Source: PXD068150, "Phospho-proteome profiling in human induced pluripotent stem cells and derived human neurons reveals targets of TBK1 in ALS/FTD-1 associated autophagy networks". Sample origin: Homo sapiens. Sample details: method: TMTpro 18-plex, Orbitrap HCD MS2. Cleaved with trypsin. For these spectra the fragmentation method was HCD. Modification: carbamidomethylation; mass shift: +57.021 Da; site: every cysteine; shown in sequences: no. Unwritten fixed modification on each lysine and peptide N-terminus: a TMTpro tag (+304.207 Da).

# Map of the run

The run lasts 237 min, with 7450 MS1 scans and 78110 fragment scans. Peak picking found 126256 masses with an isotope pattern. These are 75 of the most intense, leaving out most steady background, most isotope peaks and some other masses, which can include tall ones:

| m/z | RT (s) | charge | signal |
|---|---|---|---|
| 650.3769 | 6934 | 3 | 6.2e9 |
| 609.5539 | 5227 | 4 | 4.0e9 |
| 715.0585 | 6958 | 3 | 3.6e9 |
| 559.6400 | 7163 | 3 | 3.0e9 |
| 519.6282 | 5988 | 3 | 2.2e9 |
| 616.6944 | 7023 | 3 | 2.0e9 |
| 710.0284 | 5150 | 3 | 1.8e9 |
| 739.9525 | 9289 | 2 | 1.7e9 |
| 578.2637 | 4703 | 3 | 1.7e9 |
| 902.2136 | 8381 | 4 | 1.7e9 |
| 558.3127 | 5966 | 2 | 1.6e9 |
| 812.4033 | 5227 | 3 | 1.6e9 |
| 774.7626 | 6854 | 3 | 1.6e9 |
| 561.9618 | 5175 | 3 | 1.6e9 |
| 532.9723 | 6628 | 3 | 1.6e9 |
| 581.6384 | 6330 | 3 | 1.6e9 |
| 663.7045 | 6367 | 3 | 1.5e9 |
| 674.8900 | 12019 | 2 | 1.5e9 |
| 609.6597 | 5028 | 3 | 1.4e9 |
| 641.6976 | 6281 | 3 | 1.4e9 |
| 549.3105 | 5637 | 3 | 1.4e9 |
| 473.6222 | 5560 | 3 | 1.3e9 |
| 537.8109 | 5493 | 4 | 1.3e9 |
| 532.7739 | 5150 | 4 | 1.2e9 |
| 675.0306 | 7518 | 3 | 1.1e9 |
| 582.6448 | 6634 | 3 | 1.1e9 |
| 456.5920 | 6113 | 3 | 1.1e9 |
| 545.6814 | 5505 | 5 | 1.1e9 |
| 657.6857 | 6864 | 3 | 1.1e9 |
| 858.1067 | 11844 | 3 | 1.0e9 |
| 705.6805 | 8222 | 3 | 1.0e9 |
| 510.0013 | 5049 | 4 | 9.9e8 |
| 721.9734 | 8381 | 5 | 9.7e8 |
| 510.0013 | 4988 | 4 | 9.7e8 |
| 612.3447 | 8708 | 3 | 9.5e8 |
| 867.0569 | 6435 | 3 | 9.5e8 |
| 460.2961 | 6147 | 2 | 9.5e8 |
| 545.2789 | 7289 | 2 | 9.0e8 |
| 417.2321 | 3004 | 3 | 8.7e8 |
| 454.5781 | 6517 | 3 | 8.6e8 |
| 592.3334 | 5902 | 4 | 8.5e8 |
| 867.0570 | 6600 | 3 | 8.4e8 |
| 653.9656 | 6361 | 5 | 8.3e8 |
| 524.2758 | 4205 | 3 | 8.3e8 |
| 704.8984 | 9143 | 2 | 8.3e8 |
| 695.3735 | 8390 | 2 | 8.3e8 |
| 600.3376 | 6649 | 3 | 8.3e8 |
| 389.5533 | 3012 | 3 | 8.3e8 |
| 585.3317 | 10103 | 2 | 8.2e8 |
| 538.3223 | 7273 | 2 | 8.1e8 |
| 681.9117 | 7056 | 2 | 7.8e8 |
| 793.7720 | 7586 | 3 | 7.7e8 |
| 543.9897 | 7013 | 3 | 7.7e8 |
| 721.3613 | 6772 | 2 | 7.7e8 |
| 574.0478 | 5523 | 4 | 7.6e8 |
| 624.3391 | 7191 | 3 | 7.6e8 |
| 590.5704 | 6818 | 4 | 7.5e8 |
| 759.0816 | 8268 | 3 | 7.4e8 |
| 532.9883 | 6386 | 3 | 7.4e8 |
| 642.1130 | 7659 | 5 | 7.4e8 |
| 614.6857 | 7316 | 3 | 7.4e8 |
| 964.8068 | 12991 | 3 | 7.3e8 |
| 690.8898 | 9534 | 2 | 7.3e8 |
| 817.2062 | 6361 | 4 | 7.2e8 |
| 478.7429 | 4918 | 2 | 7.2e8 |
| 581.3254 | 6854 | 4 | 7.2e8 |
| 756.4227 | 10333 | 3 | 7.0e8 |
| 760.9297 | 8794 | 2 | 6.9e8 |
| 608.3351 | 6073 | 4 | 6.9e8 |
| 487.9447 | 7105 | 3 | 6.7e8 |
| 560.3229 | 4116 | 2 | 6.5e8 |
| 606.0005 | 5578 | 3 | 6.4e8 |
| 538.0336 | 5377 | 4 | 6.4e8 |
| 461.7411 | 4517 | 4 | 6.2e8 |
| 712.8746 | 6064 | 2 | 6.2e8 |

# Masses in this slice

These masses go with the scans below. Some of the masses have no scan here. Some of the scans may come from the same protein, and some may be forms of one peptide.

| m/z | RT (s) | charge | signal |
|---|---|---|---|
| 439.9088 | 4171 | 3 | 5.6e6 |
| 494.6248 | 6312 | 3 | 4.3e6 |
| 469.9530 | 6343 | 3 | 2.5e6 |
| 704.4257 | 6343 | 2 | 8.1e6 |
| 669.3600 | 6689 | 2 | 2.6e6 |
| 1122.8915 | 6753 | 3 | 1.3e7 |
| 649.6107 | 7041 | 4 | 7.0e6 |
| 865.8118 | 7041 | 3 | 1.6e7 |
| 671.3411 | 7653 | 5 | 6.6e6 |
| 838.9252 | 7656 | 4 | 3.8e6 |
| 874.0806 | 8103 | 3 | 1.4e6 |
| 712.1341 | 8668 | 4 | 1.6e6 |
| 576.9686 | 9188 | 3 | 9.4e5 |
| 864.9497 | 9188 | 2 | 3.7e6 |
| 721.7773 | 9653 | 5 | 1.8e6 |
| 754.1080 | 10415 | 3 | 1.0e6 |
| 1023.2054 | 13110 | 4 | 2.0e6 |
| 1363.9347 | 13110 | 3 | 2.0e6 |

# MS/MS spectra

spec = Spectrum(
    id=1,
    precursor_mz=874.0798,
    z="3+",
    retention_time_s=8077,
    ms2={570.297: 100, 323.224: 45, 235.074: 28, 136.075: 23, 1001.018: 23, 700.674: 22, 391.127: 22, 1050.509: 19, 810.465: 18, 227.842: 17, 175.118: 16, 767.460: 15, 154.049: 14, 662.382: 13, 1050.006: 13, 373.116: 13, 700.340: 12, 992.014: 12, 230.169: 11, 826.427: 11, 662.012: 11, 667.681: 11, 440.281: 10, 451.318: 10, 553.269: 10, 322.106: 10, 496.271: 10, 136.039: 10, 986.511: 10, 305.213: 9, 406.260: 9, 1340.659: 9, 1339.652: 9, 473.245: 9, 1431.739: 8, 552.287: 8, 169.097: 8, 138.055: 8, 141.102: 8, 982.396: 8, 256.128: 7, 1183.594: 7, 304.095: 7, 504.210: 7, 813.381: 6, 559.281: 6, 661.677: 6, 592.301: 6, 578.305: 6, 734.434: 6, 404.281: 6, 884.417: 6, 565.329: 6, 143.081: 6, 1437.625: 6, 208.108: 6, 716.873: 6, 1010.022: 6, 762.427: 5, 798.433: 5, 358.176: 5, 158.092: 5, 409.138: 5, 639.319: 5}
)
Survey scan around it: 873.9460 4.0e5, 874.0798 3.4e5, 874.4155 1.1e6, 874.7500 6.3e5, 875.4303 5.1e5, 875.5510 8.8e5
Sequence: SM(ox)SSIPPYPASSLASSS(ph)PPGSGR 85%
From: Liprin-alpha-1 (PPFIA1, Q13136)
Peak annotations: 136.08 [immonium Y], 158.09 [y1-NH3], 175.12 [y1], 256.13 [internal-PAS], 304.10 [internal-M(ox)SS-H2O], 305.21 [intact tag], 322.11 [internal-M(ox)SS], 358.18 [internal-PPY], 473.25 [y5], 552.29 [y6-H2O], 553.27 [y6-NH3], 570.30 [y6], 639.32 [y7-H3PO4], 762.43 [b5-CH4SO], 798.43 [a5], 813.38 [y9-H3PO4], 826.43 [b5], 884.42 [y10-H3PO4], 982.40 [y10], 1183.59 [b8], 1339.65 [y15-H3PO4], 1340.66 [y15-H3PO4+i], 1437.63 [y15]

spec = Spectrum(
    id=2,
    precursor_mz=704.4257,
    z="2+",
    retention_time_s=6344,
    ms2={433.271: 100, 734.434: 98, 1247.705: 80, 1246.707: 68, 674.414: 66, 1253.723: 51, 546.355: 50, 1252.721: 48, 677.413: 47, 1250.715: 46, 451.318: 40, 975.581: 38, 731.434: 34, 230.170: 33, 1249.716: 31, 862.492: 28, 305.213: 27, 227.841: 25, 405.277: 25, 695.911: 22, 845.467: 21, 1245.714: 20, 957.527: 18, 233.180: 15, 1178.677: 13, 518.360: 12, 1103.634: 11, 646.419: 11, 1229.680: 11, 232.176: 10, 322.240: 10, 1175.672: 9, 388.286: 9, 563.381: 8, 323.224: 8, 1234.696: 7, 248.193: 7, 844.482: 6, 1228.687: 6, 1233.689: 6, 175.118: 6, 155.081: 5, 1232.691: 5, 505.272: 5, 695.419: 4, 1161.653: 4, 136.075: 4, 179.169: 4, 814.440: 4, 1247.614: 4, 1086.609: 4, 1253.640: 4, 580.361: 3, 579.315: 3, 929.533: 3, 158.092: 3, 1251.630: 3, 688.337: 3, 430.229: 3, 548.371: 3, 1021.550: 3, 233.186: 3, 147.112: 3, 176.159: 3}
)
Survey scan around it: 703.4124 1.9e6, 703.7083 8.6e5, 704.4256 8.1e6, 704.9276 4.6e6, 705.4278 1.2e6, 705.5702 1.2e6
Sequence: QLQGPEK 99%
From: Perilipin-3 (PLIN3, O60664)
Peak annotations: 155.08 [internal-GP], 305.21 [intact tag], 405.28 [a1], 433.27 [b1], 451.32 [y1], 518.36 [a2], 546.36 [b2], 580.36 [y2], 646.42 [a3], 674.41 [b3], 677.41 [y3], 695.42 [parent-H2O^2], 695.91 [parent-NH3^2], 731.43 [b4], 734.43 [y4], 844.48 [y5-H2O], 845.47 [y5-NH3], 862.49 [y5], 929.53 [a6], 957.53 [b6], 975.58 [y6]

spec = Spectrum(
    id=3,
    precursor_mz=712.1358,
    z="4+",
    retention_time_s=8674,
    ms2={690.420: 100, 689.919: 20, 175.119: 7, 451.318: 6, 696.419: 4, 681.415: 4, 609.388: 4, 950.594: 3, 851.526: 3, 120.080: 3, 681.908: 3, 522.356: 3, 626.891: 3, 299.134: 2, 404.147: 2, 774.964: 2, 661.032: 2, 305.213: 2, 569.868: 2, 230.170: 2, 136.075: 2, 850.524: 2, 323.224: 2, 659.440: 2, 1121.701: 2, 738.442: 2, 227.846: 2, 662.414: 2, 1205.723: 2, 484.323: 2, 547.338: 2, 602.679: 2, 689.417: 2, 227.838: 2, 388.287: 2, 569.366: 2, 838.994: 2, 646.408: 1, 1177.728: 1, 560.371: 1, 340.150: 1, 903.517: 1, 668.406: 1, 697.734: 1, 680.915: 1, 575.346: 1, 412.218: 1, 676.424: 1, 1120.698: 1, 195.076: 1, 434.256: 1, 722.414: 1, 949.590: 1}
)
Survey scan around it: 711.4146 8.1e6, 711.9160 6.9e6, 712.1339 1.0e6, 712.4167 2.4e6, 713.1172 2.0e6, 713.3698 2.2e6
Sequence: ELVSSKVS(ph)GAQEM(ox)VSSAK 85%
From: Perilipin-3 (PLIN3, O60664)
Peak annotations: 305.21 [intact tag], 434.26 [b1], 451.32 [y1], 522.36 [y2], 547.34 [b2], 609.39 [y3], 626.89 [b6^2], 646.41 [b3], 676.42 [b7^2], 696.42 [y4], 774.96 [b10-H3PO4^2], 838.99 [b11-H3PO4^2], 903.52 [b12-H3PO4^2]

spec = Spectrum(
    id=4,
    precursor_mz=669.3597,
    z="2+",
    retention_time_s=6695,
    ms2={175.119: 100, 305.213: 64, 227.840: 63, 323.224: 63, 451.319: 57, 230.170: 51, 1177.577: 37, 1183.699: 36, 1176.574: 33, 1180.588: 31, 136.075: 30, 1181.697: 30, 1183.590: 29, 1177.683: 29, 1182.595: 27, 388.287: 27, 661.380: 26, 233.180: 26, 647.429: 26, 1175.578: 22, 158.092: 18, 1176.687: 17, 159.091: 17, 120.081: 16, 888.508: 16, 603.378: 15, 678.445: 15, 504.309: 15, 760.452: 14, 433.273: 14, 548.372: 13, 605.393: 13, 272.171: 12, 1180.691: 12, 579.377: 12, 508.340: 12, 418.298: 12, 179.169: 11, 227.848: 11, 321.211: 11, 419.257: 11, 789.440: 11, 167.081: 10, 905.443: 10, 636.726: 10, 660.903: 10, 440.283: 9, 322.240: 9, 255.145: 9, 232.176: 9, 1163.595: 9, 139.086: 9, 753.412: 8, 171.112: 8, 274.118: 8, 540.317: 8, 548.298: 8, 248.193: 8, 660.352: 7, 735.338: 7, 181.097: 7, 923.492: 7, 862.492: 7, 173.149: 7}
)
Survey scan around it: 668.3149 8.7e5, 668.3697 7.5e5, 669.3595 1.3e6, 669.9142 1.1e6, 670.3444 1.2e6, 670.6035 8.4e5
Sequence: QAVTASWDR 95%
From: WD repeat-containing protein 37 (WDR37, Q9Y2I8)
Peak annotations: 158.09 [y1-NH3], 159.09 [immonium W], 175.12 [y1], 305.21 [intact tag], 433.27 [b1], 504.31 [b2], 603.38 [b3], 660.35 [parent-H2O^2], 735.34 [y6], 862.49 [b6], 905.44 [y8], 1163.60 [b8]

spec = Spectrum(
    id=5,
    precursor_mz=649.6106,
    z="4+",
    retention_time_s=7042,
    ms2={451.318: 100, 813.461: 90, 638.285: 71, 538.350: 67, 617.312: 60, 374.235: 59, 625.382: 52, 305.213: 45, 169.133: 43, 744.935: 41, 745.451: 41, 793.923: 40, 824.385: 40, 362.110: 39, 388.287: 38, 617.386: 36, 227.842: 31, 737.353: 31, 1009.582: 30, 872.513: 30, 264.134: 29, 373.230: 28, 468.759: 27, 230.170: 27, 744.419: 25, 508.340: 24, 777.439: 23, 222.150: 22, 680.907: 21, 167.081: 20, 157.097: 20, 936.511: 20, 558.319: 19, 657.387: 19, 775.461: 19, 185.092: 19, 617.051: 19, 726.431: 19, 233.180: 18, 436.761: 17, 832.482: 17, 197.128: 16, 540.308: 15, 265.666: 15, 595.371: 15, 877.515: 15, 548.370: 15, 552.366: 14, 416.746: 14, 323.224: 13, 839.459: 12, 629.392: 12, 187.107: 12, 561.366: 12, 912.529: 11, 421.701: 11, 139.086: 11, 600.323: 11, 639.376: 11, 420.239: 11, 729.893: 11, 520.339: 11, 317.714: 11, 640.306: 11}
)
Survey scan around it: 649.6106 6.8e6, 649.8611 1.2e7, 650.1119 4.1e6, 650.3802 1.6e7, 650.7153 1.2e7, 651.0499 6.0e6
Sequence: S(ph)PSVSPSKQPVSTSSK 99%
From: Syndetin (VPS50, Q96JG6)
Peak annotations: 157.10 [internal-PS-CO], 167.08 [internal-PS-H2O], 169.13 [internal-PV-CO], 185.09 [internal-PS], 187.11 [internal-SV], 197.13 [internal-PV], 305.21 [intact tag], 451.32 [y1], 520.34 [y2-H2O], 538.35 [y2], 558.32 [b3-H3PO4], 561.37 [internal-KQ], 625.38 [y3], 638.29 [b3-H2O], 657.39 [b4-H3PO4], 680.91 [b8-H3PO4^2], 726.43 [y4], 729.89 [b8^2], 737.35 [b4-H2O], 744.42 [b5-H3PO4], 744.94 [b9-H3PO4^2], 745.45 [internal-PSKQ], 793.92 [b9^2], 813.46 [y5], 824.39 [b5-H2O], 877.52 [y11^2], 912.53 [y6], 1009.58 [y7]

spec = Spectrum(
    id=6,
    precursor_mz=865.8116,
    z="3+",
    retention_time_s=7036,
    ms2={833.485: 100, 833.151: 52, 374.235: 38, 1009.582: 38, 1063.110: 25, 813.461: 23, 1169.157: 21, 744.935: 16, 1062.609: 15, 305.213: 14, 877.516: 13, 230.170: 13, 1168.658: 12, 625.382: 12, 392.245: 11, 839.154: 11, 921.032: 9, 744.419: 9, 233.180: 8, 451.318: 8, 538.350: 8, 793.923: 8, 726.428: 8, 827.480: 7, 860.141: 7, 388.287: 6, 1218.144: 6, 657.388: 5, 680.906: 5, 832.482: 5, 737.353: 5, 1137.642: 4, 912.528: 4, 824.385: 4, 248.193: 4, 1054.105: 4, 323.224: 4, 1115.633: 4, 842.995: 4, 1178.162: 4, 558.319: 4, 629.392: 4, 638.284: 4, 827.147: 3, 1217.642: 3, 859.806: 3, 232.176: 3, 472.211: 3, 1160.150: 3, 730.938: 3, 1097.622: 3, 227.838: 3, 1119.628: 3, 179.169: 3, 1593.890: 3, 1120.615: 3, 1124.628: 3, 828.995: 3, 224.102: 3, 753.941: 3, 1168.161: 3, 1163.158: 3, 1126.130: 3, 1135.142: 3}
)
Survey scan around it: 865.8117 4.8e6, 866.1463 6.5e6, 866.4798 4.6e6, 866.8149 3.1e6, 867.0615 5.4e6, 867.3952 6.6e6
Same neutral mass as scan 5, in a different charge state and at about the same time. Recurring here: scan 5's y1, y2, y3, y4, y5, y6, y7 and y11^2.
Sequence: S(ph)PSVSPSKQPVSTSSK 99%
From: Syndetin (VPS50, Q96JG6)
Peak annotations: 305.21 [intact tag], 451.32 [y1], 472.21 [b1], 538.35 [y2], 558.32 [b3-H3PO4], 625.38 [y3], 638.28 [b3-H2O], 657.39 [b4-H3PO4], 680.91 [b8-H3PO4^2], 726.43 [y4], 737.35 [b4-H2O], 744.42 [b5-H3PO4], 744.94 [b9-H3PO4^2], 793.92 [b9^2], 813.46 [y5], 824.39 [b5-H2O], 829.00 [y10^2], 833.15 [parent-H3PO4^3], 833.49 [parent-H3PO4^3+i], 843.00 [b11-H3PO4^2], 859.81 [parent-H2O^3], 860.14 [parent-NH3^3], 877.52 [y11^2], 912.53 [y6], 921.03 [y12^2], 1009.58 [y7], 1054.11 [y15-NH3^2], 1062.61 [y15^2], 1063.11 [y15^2+i], 1119.63 [y8-H2O], 1120.62 [y8-NH3], 1137.64 [y8]

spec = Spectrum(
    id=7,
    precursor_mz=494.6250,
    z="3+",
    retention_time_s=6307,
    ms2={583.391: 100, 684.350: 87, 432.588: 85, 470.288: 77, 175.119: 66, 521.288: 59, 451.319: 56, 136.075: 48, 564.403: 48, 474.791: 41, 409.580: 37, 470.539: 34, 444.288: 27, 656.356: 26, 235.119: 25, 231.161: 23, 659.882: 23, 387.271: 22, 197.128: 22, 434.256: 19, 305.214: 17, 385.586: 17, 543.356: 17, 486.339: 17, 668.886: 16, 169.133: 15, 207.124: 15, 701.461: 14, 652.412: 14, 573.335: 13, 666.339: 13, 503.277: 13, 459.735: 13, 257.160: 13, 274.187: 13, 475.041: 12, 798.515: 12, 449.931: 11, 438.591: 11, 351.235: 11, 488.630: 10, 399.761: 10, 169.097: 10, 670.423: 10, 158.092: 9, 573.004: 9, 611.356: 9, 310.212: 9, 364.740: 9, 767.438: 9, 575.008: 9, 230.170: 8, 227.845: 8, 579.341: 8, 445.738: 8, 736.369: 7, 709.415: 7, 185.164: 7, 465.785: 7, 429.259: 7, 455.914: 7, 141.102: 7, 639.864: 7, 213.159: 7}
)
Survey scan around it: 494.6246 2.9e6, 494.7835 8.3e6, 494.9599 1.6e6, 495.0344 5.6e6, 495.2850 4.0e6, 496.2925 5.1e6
Sequence: ESYPHIK 99%
From: Perilipin-3 (PLIN3, O60664)
Peak annotations: 136.08 [immonium Y], 305.21 [intact tag], 351.24 [y3^2], 399.76 [y4^2], 434.26 [b1], 451.32 [y1], 459.74 [b5^2], 503.28 [b2-H2O], 521.29 [b2], 564.40 [y2], 656.36 [a3], 666.34 [b3-H2O], 684.35 [b3], 701.46 [y3], 798.52 [y4]

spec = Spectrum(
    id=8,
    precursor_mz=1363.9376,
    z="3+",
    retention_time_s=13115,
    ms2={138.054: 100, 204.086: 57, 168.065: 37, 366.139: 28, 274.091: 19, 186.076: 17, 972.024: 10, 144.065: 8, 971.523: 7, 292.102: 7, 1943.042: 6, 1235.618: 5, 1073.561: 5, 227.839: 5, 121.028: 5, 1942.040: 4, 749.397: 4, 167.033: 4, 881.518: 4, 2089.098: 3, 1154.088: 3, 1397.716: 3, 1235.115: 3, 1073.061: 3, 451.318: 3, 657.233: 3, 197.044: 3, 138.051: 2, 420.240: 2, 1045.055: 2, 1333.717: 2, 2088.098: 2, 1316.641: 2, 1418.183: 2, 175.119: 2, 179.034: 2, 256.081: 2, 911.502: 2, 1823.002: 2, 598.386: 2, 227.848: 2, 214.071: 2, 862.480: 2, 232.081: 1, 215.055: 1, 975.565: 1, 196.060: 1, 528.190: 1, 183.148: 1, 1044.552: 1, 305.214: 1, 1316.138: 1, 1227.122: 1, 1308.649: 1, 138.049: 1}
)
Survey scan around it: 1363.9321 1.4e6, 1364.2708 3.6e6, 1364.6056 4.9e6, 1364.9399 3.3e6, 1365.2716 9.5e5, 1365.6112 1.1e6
Sequence: DITDLIN(HexNAc4Hex5Fuc1NeuAc2)NTFIR 90%
From: Sortilin (SORT1, Q99523)
Peak annotations: 138.05 [ox HexNAc fragment], 144.07 [ox HexNAc fragment], 168.07 [ox HexNAc-2H2O], 175.12 [y1], 186.08 [ox HexNAc-H2O], 204.09 [ox HexNAc], 274.09 [ox NeuAc-H2O], 292.10 [ox NeuAc], 305.21 [intact tag], 366.14 [ox HexHexNAc], 420.24 [b1], 528.19 [ox Hex2HexNAc], 657.23 [ox HexHexNAcNeuAc], 749.40 [b4], 862.48 [b5], 971.52 [Y1^2], 972.02 [Y1^2+i], 975.57 [b6], 1044.55 [Y1+Fuc^2], 1045.06 [Y1+Fuc^2+i], 1073.06 [Y2^2], 1073.56 [Y2^2+i], 1154.09 [Y3^2], 1235.12 [Y4^2], 1235.62 [Y4^2+i], 1316.14 [Y5^2], 1316.64 [Y5^2+i], 1942.04 [Y1], 1943.04 [Y1+i], 2088.10 [Y1+Fuc], 2089.10 [Y1+Fuc+i]

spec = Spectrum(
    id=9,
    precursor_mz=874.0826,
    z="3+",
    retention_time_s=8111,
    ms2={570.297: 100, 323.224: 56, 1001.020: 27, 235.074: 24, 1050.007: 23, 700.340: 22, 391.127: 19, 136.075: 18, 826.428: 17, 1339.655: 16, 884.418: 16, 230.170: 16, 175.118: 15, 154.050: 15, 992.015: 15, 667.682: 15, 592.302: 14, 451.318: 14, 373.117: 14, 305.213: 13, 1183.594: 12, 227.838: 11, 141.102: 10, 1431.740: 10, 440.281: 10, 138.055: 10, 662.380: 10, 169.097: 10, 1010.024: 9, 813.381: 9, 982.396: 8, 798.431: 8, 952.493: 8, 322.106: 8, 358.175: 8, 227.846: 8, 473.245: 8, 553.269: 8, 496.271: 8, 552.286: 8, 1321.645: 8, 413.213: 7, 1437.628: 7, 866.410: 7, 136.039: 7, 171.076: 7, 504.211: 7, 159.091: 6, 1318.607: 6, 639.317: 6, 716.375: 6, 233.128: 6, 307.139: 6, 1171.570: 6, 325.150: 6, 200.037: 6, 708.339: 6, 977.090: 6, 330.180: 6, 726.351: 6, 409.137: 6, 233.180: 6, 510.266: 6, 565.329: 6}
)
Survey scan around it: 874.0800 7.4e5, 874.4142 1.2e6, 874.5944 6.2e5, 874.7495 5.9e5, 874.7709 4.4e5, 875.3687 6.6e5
The same precursor as scan 1. Recurring here: that scan's b5, b8, y1, y5, y6, y10 and y15.
Sequence: SM(ox)SSIPPYPASSLASSS(ph)PPGSGR 85%
From: Liprin-alpha-1 (PPFIA1, Q13136)
Peak annotations: 136.08 [immonium Y], 175.12 [y1], 305.21 [intact tag], 322.11 [internal-M(ox)SS], 358.18 [internal-PPY], 473.25 [y5], 552.29 [y6-H2O], 553.27 [y6-NH3], 570.30 [y6], 639.32 [y7-H3PO4], 726.35 [y8-H3PO4], 798.43 [a5], 813.38 [y9-H3PO4], 826.43 [b5], 884.42 [y10-H3PO4], 982.40 [y10], 1171.57 [y13-H3PO4], 1183.59 [b8], 1339.66 [y15-H3PO4], 1437.63 [y15]

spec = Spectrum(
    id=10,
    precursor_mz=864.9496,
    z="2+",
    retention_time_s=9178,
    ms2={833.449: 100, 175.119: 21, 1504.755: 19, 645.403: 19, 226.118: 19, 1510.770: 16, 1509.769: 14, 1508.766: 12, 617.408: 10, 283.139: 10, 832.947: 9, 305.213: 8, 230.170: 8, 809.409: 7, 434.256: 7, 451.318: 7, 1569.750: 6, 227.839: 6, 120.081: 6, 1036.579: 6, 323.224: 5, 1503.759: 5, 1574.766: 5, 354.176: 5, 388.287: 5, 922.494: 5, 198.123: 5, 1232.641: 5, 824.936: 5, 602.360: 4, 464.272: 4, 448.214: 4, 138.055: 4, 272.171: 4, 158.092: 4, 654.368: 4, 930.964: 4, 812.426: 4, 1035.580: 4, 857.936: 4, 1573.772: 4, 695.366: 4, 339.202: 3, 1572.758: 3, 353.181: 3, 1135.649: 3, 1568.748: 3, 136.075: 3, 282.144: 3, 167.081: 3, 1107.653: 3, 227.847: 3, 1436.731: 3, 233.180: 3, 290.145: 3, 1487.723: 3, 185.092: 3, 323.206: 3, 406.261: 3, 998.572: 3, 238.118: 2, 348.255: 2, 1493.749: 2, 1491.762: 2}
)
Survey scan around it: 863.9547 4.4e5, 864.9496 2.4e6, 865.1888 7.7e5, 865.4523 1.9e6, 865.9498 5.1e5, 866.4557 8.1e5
Sequence: EFNNLLVM(ox)GTDR 90%
From: Liprin-alpha-1 (PPFIA1, Q13136)
Peak annotations: 120.08 [immonium F], 158.09 [y1-NH3], 175.12 [y1], 290.15 [y2], 305.21 [intact tag], 406.26 [a1], 434.26 [b1], 448.21 [y4], 695.37 [b3], 809.41 [b4], 832.95 [parent-CH4SO^2], 922.49 [b5], 1035.58 [b6]

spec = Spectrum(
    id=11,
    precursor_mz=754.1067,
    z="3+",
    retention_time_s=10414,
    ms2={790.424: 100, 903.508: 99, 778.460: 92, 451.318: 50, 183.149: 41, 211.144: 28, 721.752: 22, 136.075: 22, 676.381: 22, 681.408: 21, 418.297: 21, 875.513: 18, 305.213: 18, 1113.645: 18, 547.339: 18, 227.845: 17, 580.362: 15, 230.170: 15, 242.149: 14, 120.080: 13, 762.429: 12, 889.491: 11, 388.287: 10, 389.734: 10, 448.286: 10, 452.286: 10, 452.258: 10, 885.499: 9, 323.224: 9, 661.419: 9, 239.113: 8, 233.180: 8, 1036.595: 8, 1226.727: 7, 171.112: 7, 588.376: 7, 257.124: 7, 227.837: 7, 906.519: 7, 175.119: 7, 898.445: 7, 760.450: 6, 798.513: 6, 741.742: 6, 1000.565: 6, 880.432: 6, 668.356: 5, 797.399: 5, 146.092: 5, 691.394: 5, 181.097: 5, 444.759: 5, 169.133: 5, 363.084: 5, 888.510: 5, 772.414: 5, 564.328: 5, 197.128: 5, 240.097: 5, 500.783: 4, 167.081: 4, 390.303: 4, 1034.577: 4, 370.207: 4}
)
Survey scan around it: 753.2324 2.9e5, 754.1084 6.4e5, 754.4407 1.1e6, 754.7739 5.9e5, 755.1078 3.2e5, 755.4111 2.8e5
Sequence: LEENLPILQQPTEK 99%
From: Perilipin-3 (PLIN3, O60664)
Peak annotations: 183.15 [internal-LP-CO], 211.14 [internal-LP], 242.15 [internal-LQ], 257.12 [internal-QQ], 305.21 [intact tag], 370.21 [internal-LQQ], 389.73 [y4^2], 390.30 [a1], 418.30 [b1], 444.76 [y5-H2O^2], 451.32 [y1], 452.29 [internal-PILQ], 547.34 [b2], 580.36 [y2], 676.38 [b3], 681.41 [y3], 760.45 [y4-H2O], 762.43 [a4], 772.41 [b4-H2O], 778.46 [y4], 790.42 [b4], 875.51 [a5], 885.50 [b5-H2O], 888.51 [y5-H2O], 889.49 [y5-NH3], 903.51 [b5], 906.52 [y5], 1000.57 [b6], 1034.58 [y6], 1113.65 [b7], 1226.73 [b8]

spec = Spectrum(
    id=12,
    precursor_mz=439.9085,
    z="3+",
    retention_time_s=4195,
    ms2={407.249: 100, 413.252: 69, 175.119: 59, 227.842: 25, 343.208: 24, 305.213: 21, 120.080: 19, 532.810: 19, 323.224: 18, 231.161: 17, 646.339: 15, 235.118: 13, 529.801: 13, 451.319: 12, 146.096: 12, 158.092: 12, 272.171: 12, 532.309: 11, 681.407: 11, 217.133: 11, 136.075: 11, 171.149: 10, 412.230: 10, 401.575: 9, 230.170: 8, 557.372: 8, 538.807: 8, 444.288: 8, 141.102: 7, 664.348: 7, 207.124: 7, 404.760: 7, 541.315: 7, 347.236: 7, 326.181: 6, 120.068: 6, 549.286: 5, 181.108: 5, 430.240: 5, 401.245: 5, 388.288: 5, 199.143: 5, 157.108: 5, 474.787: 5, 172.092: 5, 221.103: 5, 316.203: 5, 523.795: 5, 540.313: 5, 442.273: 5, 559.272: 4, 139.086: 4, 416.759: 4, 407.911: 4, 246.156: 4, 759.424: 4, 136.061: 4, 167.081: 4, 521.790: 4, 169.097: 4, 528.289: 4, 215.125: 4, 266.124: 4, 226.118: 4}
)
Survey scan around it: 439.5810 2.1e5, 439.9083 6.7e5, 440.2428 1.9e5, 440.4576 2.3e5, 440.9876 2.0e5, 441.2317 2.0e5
Sequence: RIPHS(ph)PAR 98%
From: Liprin-alpha-1 (PPFIA1, Q13136)
Peak annotations: 157.11 [y1-H2O], 158.09 [y1-NH3], 175.12 [y1], 231.16 [b1^2], 246.16 [y2], 305.21 [intact tag], 326.18 [y3-NH3], 343.21 [y3], 404.76 [b4^2], 407.25 [parent-H3PO4^3], 412.23 [y4-H3PO4], 549.29 [y5-H3PO4], 557.37 [b2-NH3], 646.34 [y6-H3PO4], 759.42 [y7-H3PO4]

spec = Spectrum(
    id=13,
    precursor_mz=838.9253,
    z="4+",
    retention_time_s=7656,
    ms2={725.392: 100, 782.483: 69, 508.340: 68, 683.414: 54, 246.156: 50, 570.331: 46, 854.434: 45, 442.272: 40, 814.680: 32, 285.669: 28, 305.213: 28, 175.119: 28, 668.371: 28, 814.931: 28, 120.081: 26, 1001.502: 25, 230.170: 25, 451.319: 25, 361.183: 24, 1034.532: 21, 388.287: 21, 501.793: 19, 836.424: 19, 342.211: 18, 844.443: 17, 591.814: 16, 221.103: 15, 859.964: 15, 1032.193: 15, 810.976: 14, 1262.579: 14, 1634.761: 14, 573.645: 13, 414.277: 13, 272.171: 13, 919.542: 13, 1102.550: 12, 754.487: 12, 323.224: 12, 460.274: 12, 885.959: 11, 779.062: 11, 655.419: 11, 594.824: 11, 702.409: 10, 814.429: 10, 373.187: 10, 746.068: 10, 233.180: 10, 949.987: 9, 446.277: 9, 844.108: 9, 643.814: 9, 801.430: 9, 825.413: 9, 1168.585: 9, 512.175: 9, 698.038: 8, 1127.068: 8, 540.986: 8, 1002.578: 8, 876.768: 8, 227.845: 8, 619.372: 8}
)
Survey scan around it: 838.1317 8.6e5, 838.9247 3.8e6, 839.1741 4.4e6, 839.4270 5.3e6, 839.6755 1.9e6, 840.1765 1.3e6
Sequence: HQLVHT(ph)GEKPFQCTFEGCGK 99%
From: Transcriptional repressor protein YY1 (YY1, P25490) (or a close relative)
Peak annotations: 120.08 [immonium F], 285.67 [b2^2], 305.21 [intact tag], 342.21 [b3^2], 373.19 [internal-PFQ], 414.28 [a1], 442.27 [b1], 451.32 [y1], 460.27 [b5^2], 501.79 [b6-H3PO4^2], 508.34 [y2], 570.33 [b2], 573.65 [b9^3], 594.82 [b8-H3PO4^2], 619.37 [internal-GEK], 643.81 [b8^2], 655.42 [a3], 668.37 [y3], 683.41 [b3], 725.39 [y4], 754.49 [a4], 782.48 [b4], 810.98 [b9-H3PO4^2], 814.43 [parent-H3PO4^4], 814.68 [parent-H3PO4^4+i], 814.93 [parent-H3PO4^4+2i], 836.42 [y5-H2O], 854.43 [y5], 859.96 [b9^2], 876.77 [b16^3], 919.54 [b5], 1001.50 [y6], 1002.58 [b6-H3PO4], 1102.55 [y7], 1127.07 [y14^2], 1168.59 [y15-H3PO4^2], 1262.58 [y8], 1634.76 [y11]

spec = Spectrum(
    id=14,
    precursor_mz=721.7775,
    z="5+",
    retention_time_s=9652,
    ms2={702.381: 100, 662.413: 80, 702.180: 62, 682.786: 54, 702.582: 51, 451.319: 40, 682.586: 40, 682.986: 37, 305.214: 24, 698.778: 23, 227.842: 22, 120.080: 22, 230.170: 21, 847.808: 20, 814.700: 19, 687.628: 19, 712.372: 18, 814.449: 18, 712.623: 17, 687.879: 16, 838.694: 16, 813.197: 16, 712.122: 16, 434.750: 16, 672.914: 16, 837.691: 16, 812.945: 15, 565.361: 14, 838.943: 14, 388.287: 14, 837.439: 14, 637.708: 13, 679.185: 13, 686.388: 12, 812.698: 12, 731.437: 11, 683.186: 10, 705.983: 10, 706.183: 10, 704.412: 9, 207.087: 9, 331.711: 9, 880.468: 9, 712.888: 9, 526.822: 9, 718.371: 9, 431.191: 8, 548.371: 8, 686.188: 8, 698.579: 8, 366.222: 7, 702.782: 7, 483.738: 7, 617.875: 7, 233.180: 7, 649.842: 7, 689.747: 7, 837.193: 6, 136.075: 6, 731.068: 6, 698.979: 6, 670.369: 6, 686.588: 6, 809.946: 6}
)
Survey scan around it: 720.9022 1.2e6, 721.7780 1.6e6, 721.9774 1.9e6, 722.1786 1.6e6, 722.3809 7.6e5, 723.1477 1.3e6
Sequence: WKELSKEDLS(ph)PAFDHS(ph)PNK 50%; or WKELS(ph)KEDLSPAFDHS(ph)PNK 40%
These differ only in where the modification sits.
From: Tyrosine-protein phosphatase non-receptor type 2 (PTPN2, P17706)
Peak annotations for the leading candidate: 120.08 [immonium F], 305.21 [intact tag], 331.71 [y3^2], 366.22 [y4-H3PO4^2], 431.19 [internal-PAFD], 434.75 [y5-H3PO4^2], 451.32 [y1], 483.74 [y5^2], 526.82 [b3^2], 565.36 [y2], 617.88 [b5-H2O^2], 649.84 [y9-H3PO4^2], 662.41 [y3], 702.18 [parent-H3PO4^5], 702.38 [parent-H3PO4^5+i], 702.58 [parent-H3PO4^5+2i], 702.78 [parent-H3PO4^5+3i], 718.37 [parent-NH3^5], 731.44 [y4-H3PO4], 880.47 [b14^3]

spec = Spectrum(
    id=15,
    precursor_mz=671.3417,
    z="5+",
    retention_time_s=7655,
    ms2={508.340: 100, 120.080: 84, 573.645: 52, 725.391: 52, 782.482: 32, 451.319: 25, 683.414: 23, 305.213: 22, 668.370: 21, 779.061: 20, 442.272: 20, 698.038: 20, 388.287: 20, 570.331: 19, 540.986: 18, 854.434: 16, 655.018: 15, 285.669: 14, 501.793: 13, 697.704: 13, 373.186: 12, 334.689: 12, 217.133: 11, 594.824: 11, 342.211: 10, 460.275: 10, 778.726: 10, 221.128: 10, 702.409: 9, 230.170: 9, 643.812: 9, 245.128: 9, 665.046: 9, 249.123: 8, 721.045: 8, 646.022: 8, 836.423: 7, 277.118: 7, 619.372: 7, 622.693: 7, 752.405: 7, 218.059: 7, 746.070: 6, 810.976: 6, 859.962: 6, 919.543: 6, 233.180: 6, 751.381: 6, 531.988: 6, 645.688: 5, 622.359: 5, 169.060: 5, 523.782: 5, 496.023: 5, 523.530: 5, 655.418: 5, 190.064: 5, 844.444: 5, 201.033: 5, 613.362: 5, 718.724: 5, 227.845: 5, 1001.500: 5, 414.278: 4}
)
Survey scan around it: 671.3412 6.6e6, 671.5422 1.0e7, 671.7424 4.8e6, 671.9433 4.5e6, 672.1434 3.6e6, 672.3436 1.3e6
The same neutral mass as scan 13, in a different charge state and at about the same time. Recurring here: that scan's b9^2, b9^3, y1, y2, y3, y4, y5 and y6.
Sequence: HQLVHT(ph)GEKPFQCTFEGCGK 99%
From: Transcriptional repressor protein YY1 (YY1, P25490) (or a close relative)
Peak annotations: 120.08 [immonium F], 190.06 [internal-GC-CO], 217.13 [internal-PF-CO], 218.06 [internal-GC], 221.13 [internal-TF-CO], 245.13 [internal-PF], 249.12 [internal-TF], 277.12 [internal-FE], 285.67 [b2^2], 305.21 [intact tag], 334.69 [y3^2], 342.21 [b3^2], 373.19 [internal-PFQ], 414.28 [a1], 442.27 [b1], 451.32 [y1], 460.28 [b5^2], 501.79 [b6-H3PO4^2], 508.34 [y2], 570.33 [b2], 573.65 [b9^3], 594.82 [b8-H3PO4^2], 619.37 [internal-GEK], 643.81 [b8^2], 655.02 [b11^3], 655.42 [a3], 668.37 [y3], 683.41 [b3], 697.70 [b12^3], 698.04 [b12^3+i], 725.39 [y4], 782.48 [b4], 810.98 [b9-H3PO4^2], 836.42 [y5-H2O], 854.43 [y5], 859.96 [b9^2], 919.54 [b5], 1001.50 [y6]

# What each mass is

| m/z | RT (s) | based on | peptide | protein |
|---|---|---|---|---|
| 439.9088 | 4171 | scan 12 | RIPHS(ph)PAR | PPFIA1 |
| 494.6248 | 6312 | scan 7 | ESYPHIK | PLIN3 |
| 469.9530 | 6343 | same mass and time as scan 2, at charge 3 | QLQGPEK | PLIN3 |
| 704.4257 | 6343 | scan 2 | QLQGPEK | PLIN3 |
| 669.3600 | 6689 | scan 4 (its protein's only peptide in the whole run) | QAVTASWDR | WDR37 (rests on one peptide) |
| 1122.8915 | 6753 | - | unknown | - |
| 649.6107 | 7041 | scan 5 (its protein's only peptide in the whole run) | S(ph)PSVSPSKQPVSTSSK | VPS50 (rests on one peptide) |
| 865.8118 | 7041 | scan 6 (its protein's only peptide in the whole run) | S(ph)PSVSPSKQPVSTSSK | VPS50 (rests on one peptide) |
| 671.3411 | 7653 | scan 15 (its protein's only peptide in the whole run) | HQLVHT(ph)GEKPFQCTFEGCGK | YY1 (or a close relative) (rests on one peptide) |
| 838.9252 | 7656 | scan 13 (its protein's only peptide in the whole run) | HQLVHT(ph)GEKPFQCTFEGCGK | YY1 (or a close relative) (rests on one peptide) |
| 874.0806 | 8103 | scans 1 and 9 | SM(ox)SSIPPYPASSLASSS(ph)PPGSGR | PPFIA1 |
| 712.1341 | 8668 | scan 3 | ELVSSKVS(ph)GAQEM(ox)VSSAK | PLIN3 |
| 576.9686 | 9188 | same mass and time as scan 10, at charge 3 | EFNNLLVM(ox)GTDR | PPFIA1 |
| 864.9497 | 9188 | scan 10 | EFNNLLVM(ox)GTDR | PPFIA1 |
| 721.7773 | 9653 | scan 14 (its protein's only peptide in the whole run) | WKELSKEDLS(ph)PAFDHS(ph)PNK (site uncertain) | PTPN2 (rests on one peptide) |
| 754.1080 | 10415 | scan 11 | LEENLPILQQPTEK | PLIN3 |
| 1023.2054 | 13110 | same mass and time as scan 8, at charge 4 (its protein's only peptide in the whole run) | DITDLIN(HexNAc4Hex5Fuc1NeuAc2)NTFIR | SORT1 (rests on one peptide) |
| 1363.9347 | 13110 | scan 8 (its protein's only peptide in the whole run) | DITDLIN(HexNAc4Hex5Fuc1NeuAc2)NTFIR | SORT1 (rests on one peptide) |

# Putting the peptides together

- Scans 1, 9, 10 and 12: 3 peptides of Liprin-alpha-1 (PPFIA1, Q13136). These scans cover residues 677-699, 704-711 and 1113-1124 of its 1202 residues.
- Scans 2, 3, 7 and 11: 4 peptides of Perilipin-3 (PLIN3, O60664). These scans cover residues 51-57, 103-116, 123-140 and 308-314 of its 434 residues.